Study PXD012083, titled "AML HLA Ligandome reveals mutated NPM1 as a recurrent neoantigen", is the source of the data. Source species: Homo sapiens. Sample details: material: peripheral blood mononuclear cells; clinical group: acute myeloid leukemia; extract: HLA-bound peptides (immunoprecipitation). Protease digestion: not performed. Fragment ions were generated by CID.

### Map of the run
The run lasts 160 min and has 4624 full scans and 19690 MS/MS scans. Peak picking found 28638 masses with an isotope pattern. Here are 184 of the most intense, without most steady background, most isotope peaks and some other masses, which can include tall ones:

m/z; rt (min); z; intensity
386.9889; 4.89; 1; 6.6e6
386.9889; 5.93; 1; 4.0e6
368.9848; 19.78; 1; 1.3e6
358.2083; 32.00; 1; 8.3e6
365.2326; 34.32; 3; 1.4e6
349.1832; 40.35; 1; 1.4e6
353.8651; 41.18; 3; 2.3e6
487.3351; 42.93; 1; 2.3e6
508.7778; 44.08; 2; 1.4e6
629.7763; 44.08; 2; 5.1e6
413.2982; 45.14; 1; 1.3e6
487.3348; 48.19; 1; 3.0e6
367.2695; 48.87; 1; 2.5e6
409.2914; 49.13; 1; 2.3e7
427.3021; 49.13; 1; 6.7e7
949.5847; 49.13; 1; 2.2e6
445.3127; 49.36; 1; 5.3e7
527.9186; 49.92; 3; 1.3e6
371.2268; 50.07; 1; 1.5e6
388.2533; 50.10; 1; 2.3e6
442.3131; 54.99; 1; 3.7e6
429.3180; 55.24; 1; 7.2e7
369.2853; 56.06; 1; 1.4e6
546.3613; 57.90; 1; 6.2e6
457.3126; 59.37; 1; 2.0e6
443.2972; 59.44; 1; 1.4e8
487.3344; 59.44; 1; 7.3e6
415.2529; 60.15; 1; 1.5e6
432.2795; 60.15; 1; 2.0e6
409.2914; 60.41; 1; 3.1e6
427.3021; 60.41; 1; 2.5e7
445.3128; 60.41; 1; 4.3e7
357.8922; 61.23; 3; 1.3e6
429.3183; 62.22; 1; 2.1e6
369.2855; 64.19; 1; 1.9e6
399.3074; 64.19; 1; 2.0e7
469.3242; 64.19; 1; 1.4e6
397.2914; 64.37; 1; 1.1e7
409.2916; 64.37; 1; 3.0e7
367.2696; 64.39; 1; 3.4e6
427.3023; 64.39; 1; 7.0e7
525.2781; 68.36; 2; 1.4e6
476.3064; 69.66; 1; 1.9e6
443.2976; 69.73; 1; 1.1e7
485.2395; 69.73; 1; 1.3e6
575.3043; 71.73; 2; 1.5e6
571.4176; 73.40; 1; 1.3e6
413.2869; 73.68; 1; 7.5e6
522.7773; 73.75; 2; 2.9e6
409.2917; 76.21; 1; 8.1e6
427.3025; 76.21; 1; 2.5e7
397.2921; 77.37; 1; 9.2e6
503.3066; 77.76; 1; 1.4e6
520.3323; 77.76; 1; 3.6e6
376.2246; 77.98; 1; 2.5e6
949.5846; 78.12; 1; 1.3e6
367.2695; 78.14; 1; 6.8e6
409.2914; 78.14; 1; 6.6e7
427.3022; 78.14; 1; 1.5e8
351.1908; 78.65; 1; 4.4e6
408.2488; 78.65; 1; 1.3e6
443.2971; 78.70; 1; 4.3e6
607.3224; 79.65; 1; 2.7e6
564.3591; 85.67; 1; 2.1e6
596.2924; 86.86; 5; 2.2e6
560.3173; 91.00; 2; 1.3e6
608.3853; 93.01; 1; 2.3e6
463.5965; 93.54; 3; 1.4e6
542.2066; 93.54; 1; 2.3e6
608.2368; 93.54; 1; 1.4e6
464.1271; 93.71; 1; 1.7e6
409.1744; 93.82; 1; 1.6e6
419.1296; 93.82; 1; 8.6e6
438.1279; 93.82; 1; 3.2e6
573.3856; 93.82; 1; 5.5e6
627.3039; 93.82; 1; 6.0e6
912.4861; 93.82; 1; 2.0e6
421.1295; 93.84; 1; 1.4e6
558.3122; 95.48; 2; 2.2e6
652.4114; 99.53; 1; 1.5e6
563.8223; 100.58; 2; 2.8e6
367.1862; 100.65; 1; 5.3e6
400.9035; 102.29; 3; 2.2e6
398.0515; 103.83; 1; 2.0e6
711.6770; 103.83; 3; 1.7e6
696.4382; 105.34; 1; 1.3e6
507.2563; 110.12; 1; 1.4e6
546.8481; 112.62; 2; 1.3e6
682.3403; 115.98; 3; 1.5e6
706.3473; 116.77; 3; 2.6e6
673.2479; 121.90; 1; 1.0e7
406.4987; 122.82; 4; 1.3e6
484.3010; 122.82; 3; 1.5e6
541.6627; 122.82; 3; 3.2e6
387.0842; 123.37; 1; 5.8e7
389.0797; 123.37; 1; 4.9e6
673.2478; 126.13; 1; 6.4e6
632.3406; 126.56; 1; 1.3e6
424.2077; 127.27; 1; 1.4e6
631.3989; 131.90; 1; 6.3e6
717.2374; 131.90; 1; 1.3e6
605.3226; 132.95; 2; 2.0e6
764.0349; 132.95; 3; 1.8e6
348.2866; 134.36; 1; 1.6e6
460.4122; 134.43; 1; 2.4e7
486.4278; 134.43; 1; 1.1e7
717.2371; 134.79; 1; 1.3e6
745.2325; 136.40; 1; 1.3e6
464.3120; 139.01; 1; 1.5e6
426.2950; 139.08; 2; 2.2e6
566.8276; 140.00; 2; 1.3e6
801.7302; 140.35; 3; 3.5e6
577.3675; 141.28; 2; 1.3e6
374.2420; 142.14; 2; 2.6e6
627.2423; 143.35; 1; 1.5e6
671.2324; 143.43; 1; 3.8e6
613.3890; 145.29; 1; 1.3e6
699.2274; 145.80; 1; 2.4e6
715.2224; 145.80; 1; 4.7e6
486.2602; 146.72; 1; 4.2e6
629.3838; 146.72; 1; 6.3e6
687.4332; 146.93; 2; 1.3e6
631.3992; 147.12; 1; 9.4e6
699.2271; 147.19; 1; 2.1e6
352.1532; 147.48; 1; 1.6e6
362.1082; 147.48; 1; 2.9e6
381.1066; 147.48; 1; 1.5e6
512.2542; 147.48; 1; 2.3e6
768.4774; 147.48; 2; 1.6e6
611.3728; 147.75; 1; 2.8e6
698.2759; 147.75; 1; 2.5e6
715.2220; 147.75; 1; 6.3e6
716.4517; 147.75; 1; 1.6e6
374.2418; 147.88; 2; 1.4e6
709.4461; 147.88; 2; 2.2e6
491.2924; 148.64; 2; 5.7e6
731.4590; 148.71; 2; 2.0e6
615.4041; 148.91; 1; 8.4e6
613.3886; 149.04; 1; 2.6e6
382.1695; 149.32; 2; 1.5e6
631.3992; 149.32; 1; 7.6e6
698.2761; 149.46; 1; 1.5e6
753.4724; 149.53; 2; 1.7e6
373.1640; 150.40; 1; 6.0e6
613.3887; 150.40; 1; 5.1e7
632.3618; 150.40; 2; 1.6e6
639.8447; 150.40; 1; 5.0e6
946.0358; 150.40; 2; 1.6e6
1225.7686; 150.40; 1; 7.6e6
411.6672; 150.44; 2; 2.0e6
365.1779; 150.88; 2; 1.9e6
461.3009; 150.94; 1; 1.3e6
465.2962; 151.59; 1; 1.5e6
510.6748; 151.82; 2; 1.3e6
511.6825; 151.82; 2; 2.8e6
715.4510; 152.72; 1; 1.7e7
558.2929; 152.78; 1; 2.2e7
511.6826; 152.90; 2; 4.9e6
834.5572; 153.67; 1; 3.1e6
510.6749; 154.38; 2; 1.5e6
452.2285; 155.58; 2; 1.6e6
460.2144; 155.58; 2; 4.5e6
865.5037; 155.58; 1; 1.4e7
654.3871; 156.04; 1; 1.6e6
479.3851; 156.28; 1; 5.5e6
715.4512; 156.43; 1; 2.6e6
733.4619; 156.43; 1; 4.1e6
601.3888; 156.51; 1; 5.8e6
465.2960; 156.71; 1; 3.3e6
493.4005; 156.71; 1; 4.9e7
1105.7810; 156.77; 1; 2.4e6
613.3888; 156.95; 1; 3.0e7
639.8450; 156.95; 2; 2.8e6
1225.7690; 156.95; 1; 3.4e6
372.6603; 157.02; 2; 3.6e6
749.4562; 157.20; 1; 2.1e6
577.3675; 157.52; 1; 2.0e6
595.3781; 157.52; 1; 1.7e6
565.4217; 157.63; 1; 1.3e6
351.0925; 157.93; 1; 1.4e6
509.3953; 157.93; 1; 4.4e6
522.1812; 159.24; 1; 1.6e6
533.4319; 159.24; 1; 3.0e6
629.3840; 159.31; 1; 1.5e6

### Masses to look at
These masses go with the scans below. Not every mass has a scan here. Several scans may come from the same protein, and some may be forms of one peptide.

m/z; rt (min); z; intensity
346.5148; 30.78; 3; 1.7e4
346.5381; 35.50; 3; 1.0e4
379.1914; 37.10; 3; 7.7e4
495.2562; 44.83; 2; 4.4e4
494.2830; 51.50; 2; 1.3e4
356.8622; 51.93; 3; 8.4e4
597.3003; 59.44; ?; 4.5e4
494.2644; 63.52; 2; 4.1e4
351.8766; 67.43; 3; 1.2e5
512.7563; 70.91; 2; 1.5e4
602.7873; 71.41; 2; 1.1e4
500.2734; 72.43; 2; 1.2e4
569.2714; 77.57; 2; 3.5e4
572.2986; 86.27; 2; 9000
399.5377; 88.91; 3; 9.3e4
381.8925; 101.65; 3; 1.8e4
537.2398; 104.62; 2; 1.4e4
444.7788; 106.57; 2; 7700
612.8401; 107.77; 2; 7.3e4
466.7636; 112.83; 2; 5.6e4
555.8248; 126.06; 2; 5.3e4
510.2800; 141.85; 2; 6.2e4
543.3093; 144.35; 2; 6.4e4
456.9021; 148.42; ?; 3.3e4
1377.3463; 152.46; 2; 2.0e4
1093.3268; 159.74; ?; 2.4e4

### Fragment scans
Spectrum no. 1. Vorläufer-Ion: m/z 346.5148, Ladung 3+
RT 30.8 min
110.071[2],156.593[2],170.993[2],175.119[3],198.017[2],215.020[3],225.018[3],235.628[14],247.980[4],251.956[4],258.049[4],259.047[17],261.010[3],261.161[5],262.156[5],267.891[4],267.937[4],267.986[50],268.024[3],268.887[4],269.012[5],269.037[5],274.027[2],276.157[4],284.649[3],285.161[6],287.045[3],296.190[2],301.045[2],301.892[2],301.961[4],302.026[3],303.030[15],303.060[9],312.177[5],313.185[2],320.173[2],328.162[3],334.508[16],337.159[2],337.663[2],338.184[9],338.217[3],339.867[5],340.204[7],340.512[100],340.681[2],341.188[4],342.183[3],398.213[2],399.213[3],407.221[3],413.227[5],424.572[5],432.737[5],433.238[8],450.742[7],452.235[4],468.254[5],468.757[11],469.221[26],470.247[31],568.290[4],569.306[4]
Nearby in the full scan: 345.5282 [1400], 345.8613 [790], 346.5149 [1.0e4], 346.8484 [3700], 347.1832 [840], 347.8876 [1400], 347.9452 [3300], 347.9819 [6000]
Peaks accounted for: H immonium at 110.07, y2^2+ at 156.59, y1 at 175.12, y4^2+ at 235.63, y5-H2O^2+ at 276.16, b5^2+ at 284.65, y5^2+ at 285.16, y2 at 312.18, b3-H2O at 320.17, b3 at 338.18, p-H2O^3+ at 340.51, y7-H2O^2+ at 398.21, y7^2+ at 407.22, y3 at 413.23, y8^2+ at 450.74, y4-H2O at 452.24, b4 at 469.22, y4 at 470.25, b5 at 568.29
First choice: HSLMVGTHR
Reliability: almost certain
Could also be: -
Source protein: Transcription factor 4 (TCF4, P15884)

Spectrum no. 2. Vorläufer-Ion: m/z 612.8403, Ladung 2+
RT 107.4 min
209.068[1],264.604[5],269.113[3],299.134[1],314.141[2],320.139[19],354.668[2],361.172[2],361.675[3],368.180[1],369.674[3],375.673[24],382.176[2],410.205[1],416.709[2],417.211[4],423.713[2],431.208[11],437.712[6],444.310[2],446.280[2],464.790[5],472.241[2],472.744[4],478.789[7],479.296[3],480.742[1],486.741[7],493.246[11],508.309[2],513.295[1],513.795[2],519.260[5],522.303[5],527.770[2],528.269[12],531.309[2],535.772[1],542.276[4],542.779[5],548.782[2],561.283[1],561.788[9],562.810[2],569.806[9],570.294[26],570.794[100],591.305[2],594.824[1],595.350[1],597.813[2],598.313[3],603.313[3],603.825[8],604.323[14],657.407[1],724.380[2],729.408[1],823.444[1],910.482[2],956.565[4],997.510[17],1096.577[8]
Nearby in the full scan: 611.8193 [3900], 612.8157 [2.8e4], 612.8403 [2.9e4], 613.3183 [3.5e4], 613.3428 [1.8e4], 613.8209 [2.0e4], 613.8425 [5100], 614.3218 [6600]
Peaks accounted for: y2 at 269.11, b8^2+ at 478.79, b9-H2O^2+ at 513.30, b9-NH3^2+ at 513.80, b9^2+ at 522.30, p-NH3^2+ at 604.32, b6 at 657.41, y5 at 724.38, y6 at 823.44, y7 at 910.48, b8 at 956.57, y8 at 997.51, y9 at 1096.58
First choice: KVSSVRWISY
Reliability: almost certain
Could also be: -
Source protein: Serine/threonine-protein phosphatase 4 regulatory subunit 1 (PPP4R1, Q8TF05)

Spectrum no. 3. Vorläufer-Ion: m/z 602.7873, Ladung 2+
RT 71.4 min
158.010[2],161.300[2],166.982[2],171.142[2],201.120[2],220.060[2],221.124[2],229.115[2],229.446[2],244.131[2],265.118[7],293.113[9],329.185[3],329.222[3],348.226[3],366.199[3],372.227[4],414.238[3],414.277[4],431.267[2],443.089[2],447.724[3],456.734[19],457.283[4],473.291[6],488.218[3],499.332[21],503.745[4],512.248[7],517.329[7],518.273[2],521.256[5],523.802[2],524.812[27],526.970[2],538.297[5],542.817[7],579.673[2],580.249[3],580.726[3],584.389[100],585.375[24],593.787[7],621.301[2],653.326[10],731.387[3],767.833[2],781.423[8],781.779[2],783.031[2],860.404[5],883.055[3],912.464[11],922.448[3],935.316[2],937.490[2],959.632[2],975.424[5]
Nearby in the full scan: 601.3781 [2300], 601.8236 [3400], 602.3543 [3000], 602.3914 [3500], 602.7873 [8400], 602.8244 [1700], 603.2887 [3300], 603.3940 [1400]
Peaks accounted for: a2 at 265.12, b2 at 293.11, y7-H2O^2+ at 447.72, y7^2+ at 456.73, b8^2+ at 512.25, y8^2+ at 521.26, y4 at 538.30, p-H2O^2+ at 593.79, y5 at 653.33, y6 at 781.42, y7 at 912.46, b7 at 922.45
First choice: YEMKDRVTY
Reliability: almost certain
Could also be: -
Source protein: Dedicator of cytokinesis protein 8 (DOCK8, Q8NF50)

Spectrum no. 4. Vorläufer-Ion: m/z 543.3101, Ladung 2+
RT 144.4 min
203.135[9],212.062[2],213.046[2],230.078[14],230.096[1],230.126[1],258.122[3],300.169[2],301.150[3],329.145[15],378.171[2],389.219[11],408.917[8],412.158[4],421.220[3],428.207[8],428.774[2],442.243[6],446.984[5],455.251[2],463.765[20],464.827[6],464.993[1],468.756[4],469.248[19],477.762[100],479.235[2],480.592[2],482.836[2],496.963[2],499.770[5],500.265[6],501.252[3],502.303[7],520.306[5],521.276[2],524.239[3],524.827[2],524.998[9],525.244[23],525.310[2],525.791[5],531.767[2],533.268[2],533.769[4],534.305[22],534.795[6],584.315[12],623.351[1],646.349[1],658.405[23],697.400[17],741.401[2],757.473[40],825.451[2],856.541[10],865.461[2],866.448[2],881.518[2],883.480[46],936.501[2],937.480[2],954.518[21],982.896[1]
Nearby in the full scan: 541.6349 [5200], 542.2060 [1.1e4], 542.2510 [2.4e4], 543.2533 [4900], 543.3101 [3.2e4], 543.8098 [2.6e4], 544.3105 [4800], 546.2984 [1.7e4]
Peaks accounted for: b2 at 230.08, internal WA at 258.12, internal IW at 300.17, a3 at 301.15, b3 at 329.15, y3 at 389.22, y7^2+ at 428.77, b7^2+ at 442.24, b8-H2O^2+ at 468.76, b8-NH3^2+ at 469.25, b8^2+ at 477.76, y4 at 502.30, p-H2O^2+ at 534.31, p-NH3^2+ at 534.80, b5 at 584.32, y5 at 658.41, b6 at 697.40, y6 at 757.47, y7 at 856.54, b7-H2O at 865.46, b7-NH3 at 866.45, b7 at 883.48, b8-H2O at 936.50, b8 at 954.52
First choice: DNVVRIWAL
Reliability: almost certain
Could also be: -
Source protein: WD repeat-containing protein 44 (WDR44, Q5JSH3)

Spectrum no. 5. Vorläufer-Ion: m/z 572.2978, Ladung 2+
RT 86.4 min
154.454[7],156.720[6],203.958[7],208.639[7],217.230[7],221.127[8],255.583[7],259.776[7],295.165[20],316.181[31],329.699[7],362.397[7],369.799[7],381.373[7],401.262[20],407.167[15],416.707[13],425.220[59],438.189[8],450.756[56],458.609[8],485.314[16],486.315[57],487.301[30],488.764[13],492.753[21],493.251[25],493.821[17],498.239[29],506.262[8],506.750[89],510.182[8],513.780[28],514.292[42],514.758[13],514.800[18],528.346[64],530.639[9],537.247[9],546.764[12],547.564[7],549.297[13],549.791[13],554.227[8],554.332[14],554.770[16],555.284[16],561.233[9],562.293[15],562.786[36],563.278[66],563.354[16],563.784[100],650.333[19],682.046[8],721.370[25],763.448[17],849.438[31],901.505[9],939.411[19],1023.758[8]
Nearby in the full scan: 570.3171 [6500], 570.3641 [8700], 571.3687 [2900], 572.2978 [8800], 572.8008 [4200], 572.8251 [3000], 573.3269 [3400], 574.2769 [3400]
Peaks accounted for: y2 at 295.17, b7-NH3^2+ at 416.71, b7^2+ at 425.22, y7^2+ at 450.76, b8-NH3^2+ at 498.24, y8-H2O^2+ at 506.26, b8^2+ at 506.75, b4 at 537.25, p-NH3^2+ at 563.78, b5 at 650.33, b6 at 721.37, y6 at 763.45, b7 at 849.44
First choice: NEHRIAQYL
Reliability: almost certain
Could also be: -
Source protein: Cathepsin W (CTSW, P56202)

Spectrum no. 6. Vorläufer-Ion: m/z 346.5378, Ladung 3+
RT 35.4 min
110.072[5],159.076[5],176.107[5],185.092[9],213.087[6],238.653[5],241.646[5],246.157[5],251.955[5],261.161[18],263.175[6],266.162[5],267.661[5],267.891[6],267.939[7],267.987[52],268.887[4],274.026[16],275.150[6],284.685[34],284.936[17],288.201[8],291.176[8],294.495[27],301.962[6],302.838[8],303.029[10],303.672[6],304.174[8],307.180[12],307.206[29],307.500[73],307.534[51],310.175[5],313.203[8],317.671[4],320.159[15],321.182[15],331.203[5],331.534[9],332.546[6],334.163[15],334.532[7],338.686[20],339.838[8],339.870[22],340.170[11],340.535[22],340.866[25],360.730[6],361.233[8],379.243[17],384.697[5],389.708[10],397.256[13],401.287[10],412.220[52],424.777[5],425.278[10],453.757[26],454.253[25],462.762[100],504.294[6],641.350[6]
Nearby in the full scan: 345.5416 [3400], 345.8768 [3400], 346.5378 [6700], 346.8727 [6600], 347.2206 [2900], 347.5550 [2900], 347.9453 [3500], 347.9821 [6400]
Peaks accounted for: H immonium at 110.07, y4^2+ at 267.66, b2 at 304.17, b5^2+ at 321.18, p-H2O^3+ at 340.54, p-NH3^3+ at 340.87, y3-H2O at 379.24, b6^2+ at 389.71, y3 at 397.26, b7^2+ at 453.76, b4 at 504.29, b5 at 641.35
First choice: FRSLHHKL
Reliability: highly likely
Could also be: -
Source protein: Sorting nexin-29 (SNX29, Q8TEQ0)

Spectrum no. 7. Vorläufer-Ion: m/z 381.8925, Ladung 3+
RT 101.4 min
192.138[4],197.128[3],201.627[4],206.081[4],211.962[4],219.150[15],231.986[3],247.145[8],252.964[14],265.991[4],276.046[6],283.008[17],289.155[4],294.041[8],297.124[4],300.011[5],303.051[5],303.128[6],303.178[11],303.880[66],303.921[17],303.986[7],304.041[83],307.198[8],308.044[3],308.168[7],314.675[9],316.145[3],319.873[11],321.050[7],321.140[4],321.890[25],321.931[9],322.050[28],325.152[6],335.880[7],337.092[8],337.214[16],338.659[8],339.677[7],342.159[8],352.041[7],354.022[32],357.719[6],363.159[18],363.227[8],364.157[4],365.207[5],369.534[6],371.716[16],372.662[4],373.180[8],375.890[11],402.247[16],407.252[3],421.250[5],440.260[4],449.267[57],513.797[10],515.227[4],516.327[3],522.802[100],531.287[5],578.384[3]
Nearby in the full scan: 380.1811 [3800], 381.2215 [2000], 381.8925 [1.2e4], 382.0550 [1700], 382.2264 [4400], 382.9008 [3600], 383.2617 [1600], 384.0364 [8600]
Peaks accounted for: y3^2+ at 201.63, a2 at 219.15, b2 at 247.15, y2 at 303.18, b5^2+ at 307.20, y5^2+ at 314.68, b6^2+ at 371.72, p-H2O^3+ at 375.89, y3 at 402.25, b7^2+ at 421.25, y7-H2O^2+ at 440.26, y7^2+ at 449.27, y8-H2O^2+ at 513.80, b4 at 516.33, y8^2+ at 522.80, y4 at 531.29
First choice: VFRLPEVQR
Reliability: almost certain
Could also be: -
Source protein: Dedicator of cytokinesis protein 8 (DOCK8, Q8NF50)

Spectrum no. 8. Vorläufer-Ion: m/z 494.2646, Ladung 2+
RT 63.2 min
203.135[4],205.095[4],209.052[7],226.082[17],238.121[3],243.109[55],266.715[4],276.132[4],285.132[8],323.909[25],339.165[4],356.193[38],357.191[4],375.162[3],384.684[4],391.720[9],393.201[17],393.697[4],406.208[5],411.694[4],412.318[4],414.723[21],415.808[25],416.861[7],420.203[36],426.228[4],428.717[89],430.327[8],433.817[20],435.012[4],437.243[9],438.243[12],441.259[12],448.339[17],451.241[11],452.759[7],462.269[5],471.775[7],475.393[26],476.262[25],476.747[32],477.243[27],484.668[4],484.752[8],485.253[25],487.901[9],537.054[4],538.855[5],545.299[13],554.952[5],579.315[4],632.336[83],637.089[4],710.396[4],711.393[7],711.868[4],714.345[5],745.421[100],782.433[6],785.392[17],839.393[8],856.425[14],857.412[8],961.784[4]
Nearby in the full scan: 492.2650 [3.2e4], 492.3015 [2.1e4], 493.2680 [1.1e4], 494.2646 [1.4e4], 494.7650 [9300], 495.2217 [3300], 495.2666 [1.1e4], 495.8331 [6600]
Peaks accounted for: b2-NH3 at 226.08, b2 at 243.11, b3-NH3 at 339.17, b3 at 356.19, b7-NH3^2+ at 384.68, b7^2+ at 393.20, b8-NH3^2+ at 420.20, b8^2+ at 428.72, y8^2+ at 437.24, y5 at 545.30, y6 at 632.34, y7 at 745.42, b7 at 785.39, b8-NH3 at 839.39, b8 at 856.43
First choice: NQISDRAAL
Reliability: almost certain
Could also be: -
Source protein: Cytospin-A (SPECC1L, Q69YQ0)

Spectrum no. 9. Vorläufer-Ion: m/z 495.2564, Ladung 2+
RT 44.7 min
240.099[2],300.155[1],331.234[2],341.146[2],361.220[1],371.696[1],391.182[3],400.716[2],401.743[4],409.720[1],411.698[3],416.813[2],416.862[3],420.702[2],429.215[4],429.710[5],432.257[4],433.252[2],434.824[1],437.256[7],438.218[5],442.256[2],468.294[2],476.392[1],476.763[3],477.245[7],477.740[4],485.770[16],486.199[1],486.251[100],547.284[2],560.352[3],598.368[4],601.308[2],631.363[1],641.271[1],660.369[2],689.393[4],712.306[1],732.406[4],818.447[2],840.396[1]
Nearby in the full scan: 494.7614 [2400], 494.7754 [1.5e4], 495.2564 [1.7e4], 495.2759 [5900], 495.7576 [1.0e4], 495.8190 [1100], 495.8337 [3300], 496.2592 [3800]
Peaks accounted for: b2-H2O at 240.10, y3 at 331.23, b3-H2O at 341.15, b7-H2O^2+ at 420.70, b7^2+ at 429.71, y4 at 468.29, p-H2O^2+ at 486.25, y5 at 631.36, b5-H2O at 641.27, b6-H2O at 712.31, y6 at 732.41, b7-H2O at 840.40
First choice: EQTYHAKL
Reliability: almost certain
Could also be: -
Source protein: Lamin-B1 (LMNB1, P20700)
Likely co-fragmented peptide: DAIEKAVSR/2 at m/z 494.78, with b3 at 300.16, y3 at 361.22, y4 at 432.26, y5 at 560.35, y6 at 689.39

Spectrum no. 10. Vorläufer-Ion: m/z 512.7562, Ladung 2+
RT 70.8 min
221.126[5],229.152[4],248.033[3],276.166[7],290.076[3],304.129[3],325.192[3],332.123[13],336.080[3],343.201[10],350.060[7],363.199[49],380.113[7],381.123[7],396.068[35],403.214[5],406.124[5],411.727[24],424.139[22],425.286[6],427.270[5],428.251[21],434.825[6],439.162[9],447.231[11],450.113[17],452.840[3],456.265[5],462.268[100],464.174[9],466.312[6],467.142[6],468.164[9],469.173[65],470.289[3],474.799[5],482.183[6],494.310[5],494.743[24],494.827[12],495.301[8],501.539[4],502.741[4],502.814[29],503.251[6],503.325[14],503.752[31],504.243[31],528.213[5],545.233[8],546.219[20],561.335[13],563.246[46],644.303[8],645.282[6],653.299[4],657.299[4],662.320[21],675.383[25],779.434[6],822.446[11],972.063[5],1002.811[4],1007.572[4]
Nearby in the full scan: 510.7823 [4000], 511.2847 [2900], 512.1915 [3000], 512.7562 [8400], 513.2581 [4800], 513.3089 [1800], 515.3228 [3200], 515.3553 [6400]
Peaks accounted for: y2 at 276.17, b3-H2O at 332.12, y3 at 363.20, y7-NH3^2+ at 403.21, y7^2+ at 411.73, y4 at 462.27, b4 at 464.17, p-H2O^2+ at 503.75, p-NH3^2+ at 504.24, b5-H2O at 545.23, b5-NH3 at 546.22, y5 at 561.34, b5 at 563.25, b6-H2O at 644.30, b6-NH3 at 645.28, b6 at 662.32, y6 at 675.38, y7 at 822.45
First choice: DSFNVVSTR
Reliability: almost certain
Could also be: -
Source protein: Calpain-15 (CAPN15, O75808)

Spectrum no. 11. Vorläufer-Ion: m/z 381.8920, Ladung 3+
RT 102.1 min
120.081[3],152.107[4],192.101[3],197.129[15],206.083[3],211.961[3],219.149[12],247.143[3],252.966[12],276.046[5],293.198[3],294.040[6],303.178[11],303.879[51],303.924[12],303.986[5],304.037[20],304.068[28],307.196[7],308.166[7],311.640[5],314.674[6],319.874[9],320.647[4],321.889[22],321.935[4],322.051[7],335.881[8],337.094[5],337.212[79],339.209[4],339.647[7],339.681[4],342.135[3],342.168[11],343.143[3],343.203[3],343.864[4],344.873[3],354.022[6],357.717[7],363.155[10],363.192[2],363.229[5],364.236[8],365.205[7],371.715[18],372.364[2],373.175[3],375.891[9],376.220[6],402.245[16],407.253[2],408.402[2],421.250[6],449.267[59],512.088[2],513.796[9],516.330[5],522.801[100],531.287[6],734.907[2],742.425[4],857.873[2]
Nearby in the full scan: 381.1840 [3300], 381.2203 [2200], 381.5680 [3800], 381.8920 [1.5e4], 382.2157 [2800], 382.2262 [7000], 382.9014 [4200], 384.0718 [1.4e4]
Same precursor as scan 7. Shared peaks include scan 7's b6^2+, b7^2+, y2, y3, y4, y5^2+, y7^2+ and y8^2+.
Peaks accounted for: F immonium at 120.08, a2 at 219.15, b2 at 247.14, y2 at 303.18, b5^2+ at 307.20, y5^2+ at 314.67, b6^2+ at 371.72, p-H2O^3+ at 375.89, p-NH3^3+ at 376.22, y3 at 402.25, b7^2+ at 421.25, y7^2+ at 449.27, y8-H2O^2+ at 513.80, b4 at 516.33, y8^2+ at 522.80, y4 at 531.29, b6 at 742.43
First choice: VFRLPEVQR
Reliability: almost certain
Could also be: -
Source protein: Dedicator of cytokinesis protein 8 (DOCK8, Q8NF50)

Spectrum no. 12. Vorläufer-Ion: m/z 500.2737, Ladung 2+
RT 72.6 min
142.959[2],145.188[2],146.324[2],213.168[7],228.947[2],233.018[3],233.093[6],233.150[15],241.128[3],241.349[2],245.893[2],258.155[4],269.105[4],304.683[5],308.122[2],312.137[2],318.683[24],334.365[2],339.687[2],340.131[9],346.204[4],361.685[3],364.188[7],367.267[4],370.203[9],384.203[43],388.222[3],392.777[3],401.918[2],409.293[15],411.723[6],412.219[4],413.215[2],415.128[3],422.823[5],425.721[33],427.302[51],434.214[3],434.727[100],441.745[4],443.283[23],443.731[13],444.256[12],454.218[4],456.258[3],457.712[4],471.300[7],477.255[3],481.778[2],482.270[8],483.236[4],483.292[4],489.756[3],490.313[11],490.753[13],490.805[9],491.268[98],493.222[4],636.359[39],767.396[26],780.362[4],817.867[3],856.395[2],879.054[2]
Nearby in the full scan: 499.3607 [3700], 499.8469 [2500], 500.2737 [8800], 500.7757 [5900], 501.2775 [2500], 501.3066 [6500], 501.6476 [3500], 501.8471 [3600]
Peaks accounted for: internal MT at 233.09, y2 at 233.15, b2-NH3 at 241.13, b2 at 258.16, internal HM at 269.11, b5^2+ at 318.68, y3 at 364.19, b6^2+ at 384.20, b7-H2O^2+ at 425.72, b7^2+ at 434.73, b4-NH3 at 482.27, y4-H2O at 483.24, p-H2O^2+ at 491.27, b5 at 636.36, b6 at 767.40
First choice: TRLQHMTL
Reliability: more likely than not
Could also be: -
Source protein: N-acylneuraminate-9-phosphatase (NANP, Q8TBE9), if the peptide is right

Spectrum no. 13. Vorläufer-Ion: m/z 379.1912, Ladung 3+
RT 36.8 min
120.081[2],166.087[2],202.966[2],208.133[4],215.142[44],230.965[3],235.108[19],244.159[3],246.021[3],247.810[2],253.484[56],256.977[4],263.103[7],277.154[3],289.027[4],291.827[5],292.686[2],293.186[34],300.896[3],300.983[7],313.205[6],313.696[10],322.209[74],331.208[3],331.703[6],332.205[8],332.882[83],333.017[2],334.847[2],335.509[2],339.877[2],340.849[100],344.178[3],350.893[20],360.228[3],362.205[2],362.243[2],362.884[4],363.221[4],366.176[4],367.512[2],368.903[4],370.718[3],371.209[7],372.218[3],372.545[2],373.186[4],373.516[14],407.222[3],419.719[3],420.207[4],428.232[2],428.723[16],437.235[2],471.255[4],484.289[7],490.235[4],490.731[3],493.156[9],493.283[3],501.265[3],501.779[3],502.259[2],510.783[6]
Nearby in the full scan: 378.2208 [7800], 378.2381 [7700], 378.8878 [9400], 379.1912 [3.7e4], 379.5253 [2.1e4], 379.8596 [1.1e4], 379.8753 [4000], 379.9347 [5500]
Peaks accounted for: F immonium at 120.08, a2 at 235.11, y4^2+ at 244.16, y6^3+ at 253.48, b2 at 263.10, y7^3+ at 291.83, y5-NH3^2+ at 313.70, y5^2+ at 322.21, y3 at 331.21, y8^3+ at 340.85, y6-H2O^2+ at 370.72, y6-NH3^2+ at 371.21, p-H2O^3+ at 373.19, p-NH3^3+ at 373.52, y7-H2O^2+ at 428.23, y7-NH3^2+ at 428.72, y7^2+ at 437.24, b4 at 493.16, y8-NH3^2+ at 502.26
First choice: DFDDRRVGR
Reliability: highly likely
Could also be: -
Source protein: Dedicator of cytokinesis protein 2 (DOCK2, Q92608)

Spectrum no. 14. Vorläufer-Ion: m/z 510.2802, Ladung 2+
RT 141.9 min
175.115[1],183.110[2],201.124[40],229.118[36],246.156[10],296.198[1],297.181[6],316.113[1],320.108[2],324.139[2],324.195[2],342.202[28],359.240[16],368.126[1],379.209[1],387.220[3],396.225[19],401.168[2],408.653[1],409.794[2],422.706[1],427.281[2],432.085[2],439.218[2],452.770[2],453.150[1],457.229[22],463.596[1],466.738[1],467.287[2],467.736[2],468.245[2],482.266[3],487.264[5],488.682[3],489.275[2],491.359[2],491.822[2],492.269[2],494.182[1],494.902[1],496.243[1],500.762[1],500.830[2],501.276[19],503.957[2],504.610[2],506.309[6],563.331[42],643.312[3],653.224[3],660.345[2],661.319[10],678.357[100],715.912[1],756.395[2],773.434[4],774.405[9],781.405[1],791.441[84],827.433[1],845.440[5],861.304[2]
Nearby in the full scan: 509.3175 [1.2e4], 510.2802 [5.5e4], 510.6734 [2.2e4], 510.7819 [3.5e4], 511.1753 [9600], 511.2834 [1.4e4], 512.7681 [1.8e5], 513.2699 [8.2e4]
Peaks accounted for: a2 at 201.12, b2 at 229.12, y2 at 246.16, b3-H2O at 324.20, b3 at 342.20, y3 at 359.24, y7-H2O^2+ at 387.22, y7^2+ at 396.23, b4-H2O at 439.22, y8^2+ at 452.77, b4 at 457.23, b5-H2O at 496.24, p-H2O^2+ at 501.28, y4 at 506.31, y5 at 563.33, b6-H2O at 643.31, y6-H2O at 660.35, b6 at 661.32, y6 at 678.36, b7-H2O at 756.40, y7-H2O at 773.43, b7 at 774.41, y7 at 791.44, b8-H2O at 827.43, b8 at 845.44
First choice: DLLDGFIAR
Reliability: almost certain
Could also be: -
Source protein: Cardiolipin synthase (CMP-forming) (CRLS1, Q9UJA2)

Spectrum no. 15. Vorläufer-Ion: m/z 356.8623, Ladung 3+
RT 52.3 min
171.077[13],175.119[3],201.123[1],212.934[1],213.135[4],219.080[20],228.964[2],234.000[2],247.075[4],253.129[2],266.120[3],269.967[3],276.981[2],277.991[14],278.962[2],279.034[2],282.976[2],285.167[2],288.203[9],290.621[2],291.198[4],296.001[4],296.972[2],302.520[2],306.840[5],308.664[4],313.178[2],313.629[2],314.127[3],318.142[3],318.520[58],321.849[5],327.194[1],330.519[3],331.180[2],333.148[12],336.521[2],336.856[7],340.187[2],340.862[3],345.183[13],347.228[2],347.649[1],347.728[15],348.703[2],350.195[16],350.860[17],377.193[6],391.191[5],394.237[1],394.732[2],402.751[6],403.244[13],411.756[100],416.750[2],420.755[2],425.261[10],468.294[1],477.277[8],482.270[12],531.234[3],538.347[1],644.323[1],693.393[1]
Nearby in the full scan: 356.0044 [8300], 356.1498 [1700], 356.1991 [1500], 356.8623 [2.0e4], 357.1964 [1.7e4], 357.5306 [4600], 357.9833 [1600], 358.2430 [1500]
Peaks accounted for: y1 at 175.12, y3^2+ at 213.14, a2 at 219.08, b2 at 247.08, b4^2+ at 266.12, internal QR at 285.17, y2 at 288.20, y7^3+ at 318.52, y5^2+ at 347.73, p-H2O^3+ at 350.86, b6^2+ at 391.19, y6-NH3^2+ at 403.24, y6^2+ at 411.76, y3 at 425.26, y7^2+ at 477.28, b4 at 531.23, y4 at 538.35, b5 at 644.32
First choice: DMQRIHLR
Reliability: almost certain
Could also be: -
Source protein: Dedicator of cytokinesis protein 2 (DOCK2, Q92608)

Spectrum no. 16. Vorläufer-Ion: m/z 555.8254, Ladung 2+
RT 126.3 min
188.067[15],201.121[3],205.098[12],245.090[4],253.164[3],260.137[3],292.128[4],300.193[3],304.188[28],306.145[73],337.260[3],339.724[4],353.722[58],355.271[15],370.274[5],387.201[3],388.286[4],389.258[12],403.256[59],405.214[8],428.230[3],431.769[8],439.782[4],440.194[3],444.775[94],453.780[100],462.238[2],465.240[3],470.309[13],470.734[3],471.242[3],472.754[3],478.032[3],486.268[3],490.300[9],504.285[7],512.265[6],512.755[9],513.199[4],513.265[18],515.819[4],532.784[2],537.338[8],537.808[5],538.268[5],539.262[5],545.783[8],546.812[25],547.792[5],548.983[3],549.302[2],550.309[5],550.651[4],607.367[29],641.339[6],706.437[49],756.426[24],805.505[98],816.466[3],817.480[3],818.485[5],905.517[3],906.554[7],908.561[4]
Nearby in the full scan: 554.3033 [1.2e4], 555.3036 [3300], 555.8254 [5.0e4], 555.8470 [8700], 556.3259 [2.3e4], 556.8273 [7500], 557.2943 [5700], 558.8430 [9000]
Peaks accounted for: y1 at 205.10, b2-NH3 at 253.16, internal VVT at 300.19, b5^2+ at 304.19, y2 at 306.15, b6^2+ at 353.72, y3-H2O at 387.20, b7^2+ at 403.26, y3 at 405.21, b8-H2O^2+ at 444.78, b8^2+ at 453.78, b4 at 470.31, y4-H2O at 486.27, y4 at 504.29, b5 at 607.37, y5 at 641.34, b6 at 706.44, b7 at 805.51, b8 at 906.55
First choice: RLSIHVVTW
Reliability: almost certain
Could also be: -
Source protein: Inositol polyphosphate 5-phosphatase K (INPP5K, Q9BT40)

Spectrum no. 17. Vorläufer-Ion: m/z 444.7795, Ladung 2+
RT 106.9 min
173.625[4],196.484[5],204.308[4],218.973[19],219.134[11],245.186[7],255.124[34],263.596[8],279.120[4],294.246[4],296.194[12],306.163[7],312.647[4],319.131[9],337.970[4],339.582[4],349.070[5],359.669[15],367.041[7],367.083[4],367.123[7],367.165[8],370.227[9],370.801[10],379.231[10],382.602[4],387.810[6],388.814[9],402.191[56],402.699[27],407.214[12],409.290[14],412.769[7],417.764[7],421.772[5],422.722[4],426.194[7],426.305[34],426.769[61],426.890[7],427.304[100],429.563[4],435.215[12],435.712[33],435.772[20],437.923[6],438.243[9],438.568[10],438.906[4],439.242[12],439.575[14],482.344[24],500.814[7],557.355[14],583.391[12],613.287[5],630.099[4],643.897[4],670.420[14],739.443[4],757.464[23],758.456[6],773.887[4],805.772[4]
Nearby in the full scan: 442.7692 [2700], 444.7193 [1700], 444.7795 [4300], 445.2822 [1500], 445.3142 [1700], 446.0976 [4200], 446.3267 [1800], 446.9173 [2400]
Peaks accounted for: y2 at 219.13, y3 at 306.16, b7-H2O^2+ at 370.23, b7^2+ at 379.23, y4 at 407.21, p-H2O^2+ at 435.77, b4 at 482.34, b5 at 583.39, b6 at 670.42, b7-H2O at 739.44, b7 at 757.46
First choice: VRLITSSL
Reliability: highly likely
Could also be: -
Source protein: ATP-dependent clpX-like chaperone, mitochondrial (CLPX, O76031)

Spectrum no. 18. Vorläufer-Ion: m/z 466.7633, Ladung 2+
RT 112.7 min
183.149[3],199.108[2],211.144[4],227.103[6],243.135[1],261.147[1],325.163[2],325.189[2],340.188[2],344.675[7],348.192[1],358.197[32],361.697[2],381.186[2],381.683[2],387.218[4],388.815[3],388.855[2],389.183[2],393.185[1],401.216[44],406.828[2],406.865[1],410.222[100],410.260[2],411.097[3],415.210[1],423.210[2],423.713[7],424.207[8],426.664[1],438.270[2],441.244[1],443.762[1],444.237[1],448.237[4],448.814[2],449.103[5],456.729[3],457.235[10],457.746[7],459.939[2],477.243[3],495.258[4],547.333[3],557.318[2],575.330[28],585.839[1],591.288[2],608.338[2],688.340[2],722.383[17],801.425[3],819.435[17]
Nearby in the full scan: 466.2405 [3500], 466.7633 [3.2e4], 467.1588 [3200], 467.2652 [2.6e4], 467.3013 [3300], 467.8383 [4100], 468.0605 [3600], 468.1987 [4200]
Peaks accounted for: a2 at 183.15, internal PE-CO at 199.11, b2 at 211.14, internal PE at 227.10, y2-H2O at 243.14, y2 at 261.15, b3 at 325.19, y3-H2O at 340.19, y3 at 358.20, y6^2+ at 361.70, b7^2+ at 401.22, y7^2+ at 410.22, b4 at 438.27, y4-H2O at 477.24, y4 at 495.26, a5 at 547.33, b5-H2O at 557.32, b5 at 575.33, y5 at 608.34, internal PNIHPE at 688.34, y6 at 722.38, b7 at 801.43, y7 at 819.44
First choice: LPNIHPEL
Reliability: almost certain
Could also be: -
Source protein: Core histone macro-H2A.1 (MACROH2A1, O75367)

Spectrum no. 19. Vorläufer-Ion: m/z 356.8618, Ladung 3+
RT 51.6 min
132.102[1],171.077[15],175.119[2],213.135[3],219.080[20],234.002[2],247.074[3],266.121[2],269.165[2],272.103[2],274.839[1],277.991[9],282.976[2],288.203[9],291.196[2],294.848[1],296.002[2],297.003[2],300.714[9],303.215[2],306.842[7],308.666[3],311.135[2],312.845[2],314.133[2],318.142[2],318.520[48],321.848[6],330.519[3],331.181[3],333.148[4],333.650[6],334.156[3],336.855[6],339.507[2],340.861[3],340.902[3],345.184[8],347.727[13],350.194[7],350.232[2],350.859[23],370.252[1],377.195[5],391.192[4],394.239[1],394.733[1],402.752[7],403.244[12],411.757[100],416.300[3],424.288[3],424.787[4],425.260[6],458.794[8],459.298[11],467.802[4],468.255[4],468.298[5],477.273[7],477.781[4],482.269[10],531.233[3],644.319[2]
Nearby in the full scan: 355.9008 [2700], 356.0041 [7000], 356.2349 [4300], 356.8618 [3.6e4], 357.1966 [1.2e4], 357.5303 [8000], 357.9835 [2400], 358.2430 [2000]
The same precursor as scan 15. The peaks in common include scan 15's y1, y2, y3, y3^2+, y5^2+, y6^2+, y7^2+ and y7^3+.
Peaks accounted for: y1 at 175.12, y3^2+ at 213.14, a2 at 219.08, b2 at 247.07, b4^2+ at 266.12, y6^3+ at 274.84, y2 at 288.20, y7^3+ at 318.52, y5^2+ at 347.73, p-H2O^3+ at 350.86, b6^2+ at 391.19, y6-NH3^2+ at 403.24, y6^2+ at 411.76, y3 at 425.26, y7^2+ at 477.27, b4 at 531.23, b5 at 644.32
First choice: DMQRIHLR
Reliability: almost certain
Could also be: -
Source protein: Dedicator of cytokinesis protein 2 (DOCK2, Q92608)

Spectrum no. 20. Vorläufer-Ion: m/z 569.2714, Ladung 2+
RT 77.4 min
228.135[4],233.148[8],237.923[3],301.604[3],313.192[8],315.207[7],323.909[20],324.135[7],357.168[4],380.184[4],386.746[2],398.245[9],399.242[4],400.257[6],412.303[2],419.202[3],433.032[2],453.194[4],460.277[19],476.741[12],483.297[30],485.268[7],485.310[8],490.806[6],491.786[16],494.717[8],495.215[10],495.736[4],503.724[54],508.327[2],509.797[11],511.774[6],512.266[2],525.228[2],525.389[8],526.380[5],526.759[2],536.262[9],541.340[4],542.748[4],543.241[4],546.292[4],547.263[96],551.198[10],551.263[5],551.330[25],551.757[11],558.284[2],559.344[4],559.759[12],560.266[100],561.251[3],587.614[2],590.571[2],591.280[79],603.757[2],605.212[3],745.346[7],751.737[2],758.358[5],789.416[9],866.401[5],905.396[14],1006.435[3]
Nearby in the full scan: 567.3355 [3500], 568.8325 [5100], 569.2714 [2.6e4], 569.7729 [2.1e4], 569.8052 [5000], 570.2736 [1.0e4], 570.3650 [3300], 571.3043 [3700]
Peaks accounted for: y2 at 233.15, y3 at 380.18, b3 at 419.20, b7^2+ at 453.19, b8-H2O^2+ at 494.72, b8-NH3^2+ at 495.22, b8^2+ at 503.72, b4 at 547.26, p-H2O^2+ at 560.27, y5 at 591.28, b6 at 758.36, y7 at 866.40, b7 at 905.40, b8 at 1006.44
First choice: DRFQPNM(+15.99)TL
Reliability: almost certain
Could also be: -
Source protein: Proteasome subunit beta type-10 (PSMB10, P40306)

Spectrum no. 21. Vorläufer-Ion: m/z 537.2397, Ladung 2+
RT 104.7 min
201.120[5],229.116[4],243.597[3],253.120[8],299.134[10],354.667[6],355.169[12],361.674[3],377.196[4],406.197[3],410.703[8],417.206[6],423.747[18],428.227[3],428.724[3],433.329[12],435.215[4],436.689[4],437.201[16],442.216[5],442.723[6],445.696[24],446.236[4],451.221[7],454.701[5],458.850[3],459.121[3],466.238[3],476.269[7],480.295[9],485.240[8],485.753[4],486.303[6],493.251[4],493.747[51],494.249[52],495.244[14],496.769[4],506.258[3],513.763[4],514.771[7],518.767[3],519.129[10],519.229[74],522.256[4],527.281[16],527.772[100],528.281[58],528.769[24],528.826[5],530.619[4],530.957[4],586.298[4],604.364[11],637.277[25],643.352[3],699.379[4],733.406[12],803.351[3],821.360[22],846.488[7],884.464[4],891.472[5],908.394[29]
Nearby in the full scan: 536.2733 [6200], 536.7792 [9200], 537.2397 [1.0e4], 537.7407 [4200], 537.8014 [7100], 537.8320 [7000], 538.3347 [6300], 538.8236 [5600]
Peaks accounted for: y2 at 253.12, b3-H2O at 417.21, b3 at 435.22, y4 at 437.20, b8-H2O^2+ at 445.70, b8^2+ at 454.70, b4 at 522.26, b5 at 637.28, b7-H2O at 803.35, b7 at 821.36, b8 at 908.39
First choice: RMFSDPSSF
Reliability: almost certain
Could also be: -
Source protein: Zinc finger protein 668 (ZNF668, Q96K58)
Likely co-fragmented peptide: STGQIRFTY/2 at m/z 536.78, with y4 at 586.30, b6 at 643.35, y5 at 699.38, y7 at 884.46, b8 at 891.47

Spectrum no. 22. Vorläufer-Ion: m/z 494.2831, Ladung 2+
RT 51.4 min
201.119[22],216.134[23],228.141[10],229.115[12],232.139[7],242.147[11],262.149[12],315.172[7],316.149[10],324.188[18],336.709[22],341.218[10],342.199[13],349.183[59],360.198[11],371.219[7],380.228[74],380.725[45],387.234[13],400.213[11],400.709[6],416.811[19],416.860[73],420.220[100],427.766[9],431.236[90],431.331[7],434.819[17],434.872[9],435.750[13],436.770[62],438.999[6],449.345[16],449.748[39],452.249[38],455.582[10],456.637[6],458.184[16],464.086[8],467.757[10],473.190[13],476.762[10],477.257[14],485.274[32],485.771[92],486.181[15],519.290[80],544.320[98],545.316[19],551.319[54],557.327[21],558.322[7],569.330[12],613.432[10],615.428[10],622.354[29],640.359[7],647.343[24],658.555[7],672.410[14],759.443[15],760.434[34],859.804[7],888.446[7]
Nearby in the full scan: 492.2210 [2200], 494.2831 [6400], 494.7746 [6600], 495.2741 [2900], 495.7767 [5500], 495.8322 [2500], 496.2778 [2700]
Peaks accounted for: b2 at 229.12, y2 at 232.14, b3 at 316.15, y6^2+ at 336.71, y3 at 360.20, y7-H2O^2+ at 371.22, y7^2+ at 380.23, y8-H2O^2+ at 427.77, y4 at 431.24, y8^2+ at 436.77, p-H2O^2+ at 485.27, p-NH3^2+ at 485.77, y5 at 544.32, b5 at 557.33, y6 at 672.41, y7 at 759.44
First choice: DLSKIAQGR
Reliability: highly likely
Could also be: -
Source protein: Brefeldin A-inhibited guanine nucleotide-exchange protein 1 (ARFGEF1, Q9Y6D6) (or a close relative)

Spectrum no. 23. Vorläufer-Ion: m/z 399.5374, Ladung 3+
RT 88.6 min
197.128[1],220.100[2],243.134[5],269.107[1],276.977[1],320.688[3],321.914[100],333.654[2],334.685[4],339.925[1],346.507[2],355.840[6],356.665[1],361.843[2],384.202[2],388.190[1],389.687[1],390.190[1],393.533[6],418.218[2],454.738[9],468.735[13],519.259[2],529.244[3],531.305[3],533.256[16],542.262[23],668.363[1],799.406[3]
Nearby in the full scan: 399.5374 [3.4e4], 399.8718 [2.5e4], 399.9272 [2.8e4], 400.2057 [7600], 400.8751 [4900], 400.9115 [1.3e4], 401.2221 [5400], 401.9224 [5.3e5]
Peaks accounted for: y2-H2O at 243.13, y5^2+ at 333.65, b5^2+ at 334.69, p-H2O^3+ at 393.53, b3 at 418.22, b7^2+ at 468.74, y4 at 529.24, b4 at 531.31, b8^2+ at 533.26, b5 at 668.36, b6 at 799.41
First choice: NRFLHMHEL
Reliability: almost certain
Could also be: -
Source protein: N-acetylglucosamine-1-phosphotransferase subunits alpha/beta (GNPTAB, Q3T906)

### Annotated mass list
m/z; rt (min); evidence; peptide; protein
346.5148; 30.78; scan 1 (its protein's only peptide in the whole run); HSLMVGTHR; TCF4 (rests on one peptide)
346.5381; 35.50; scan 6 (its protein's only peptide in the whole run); FRSLHHKL; SNX29 (rests on one peptide)
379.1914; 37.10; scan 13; DFDDRRVGR; DOCK2
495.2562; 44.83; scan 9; EQTYHAKL; LMNB1
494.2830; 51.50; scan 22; DLSKIAQGR; ARFGEF1 (or a close relative)
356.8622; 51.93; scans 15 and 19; DMQRIHLR; DOCK2
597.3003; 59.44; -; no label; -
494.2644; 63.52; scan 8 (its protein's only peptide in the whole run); NQISDRAAL; SPECC1L (rests on one peptide)
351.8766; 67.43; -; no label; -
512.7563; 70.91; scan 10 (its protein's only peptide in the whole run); DSFNVVSTR; CAPN15 (rests on one peptide)
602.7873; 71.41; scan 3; YEMKDRVTY; DOCK8
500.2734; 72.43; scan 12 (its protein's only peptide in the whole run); TRLQHMTL (uncertain); NANP, if the peptide is right (rests on one peptide)
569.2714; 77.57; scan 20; DRFQPNM(+15.99)TL; PSMB10
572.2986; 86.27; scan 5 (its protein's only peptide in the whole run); NEHRIAQYL; CTSW (rests on one peptide)
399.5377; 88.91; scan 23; NRFLHMHEL; GNPTAB
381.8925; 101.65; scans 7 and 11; VFRLPEVQR; DOCK8
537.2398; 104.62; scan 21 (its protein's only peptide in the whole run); RMFSDPSSF; ZNF668 (rests on one peptide)
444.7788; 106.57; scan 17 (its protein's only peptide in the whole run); VRLITSSL; CLPX (rests on one peptide)
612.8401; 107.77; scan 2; KVSSVRWISY; PPP4R1
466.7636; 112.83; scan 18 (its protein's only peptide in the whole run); LPNIHPEL; MACROH2A1 (rests on one peptide)
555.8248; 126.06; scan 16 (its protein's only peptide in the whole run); RLSIHVVTW; INPP5K (rests on one peptide)
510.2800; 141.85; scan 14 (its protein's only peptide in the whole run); DLLDGFIAR; CRLS1 (rests on one peptide)
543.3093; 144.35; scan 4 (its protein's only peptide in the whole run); DNVVRIWAL; WDR44 (rests on one peptide)
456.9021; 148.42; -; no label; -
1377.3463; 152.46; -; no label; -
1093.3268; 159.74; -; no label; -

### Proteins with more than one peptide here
- Scans 3, 7 and 11: 2 peptides of Dedicator of cytokinesis protein 8 (DOCK8, Q8NF50). These scans cover residues 855-863 and 1875-1883 of its 2099 residues.
- Scans 13, 15 and 19: 2 peptides of Dedicator of cytokinesis protein 2 (DOCK2, Q92608). These scans cover residues 501-508 and 1624-1632 of its 1830 residues.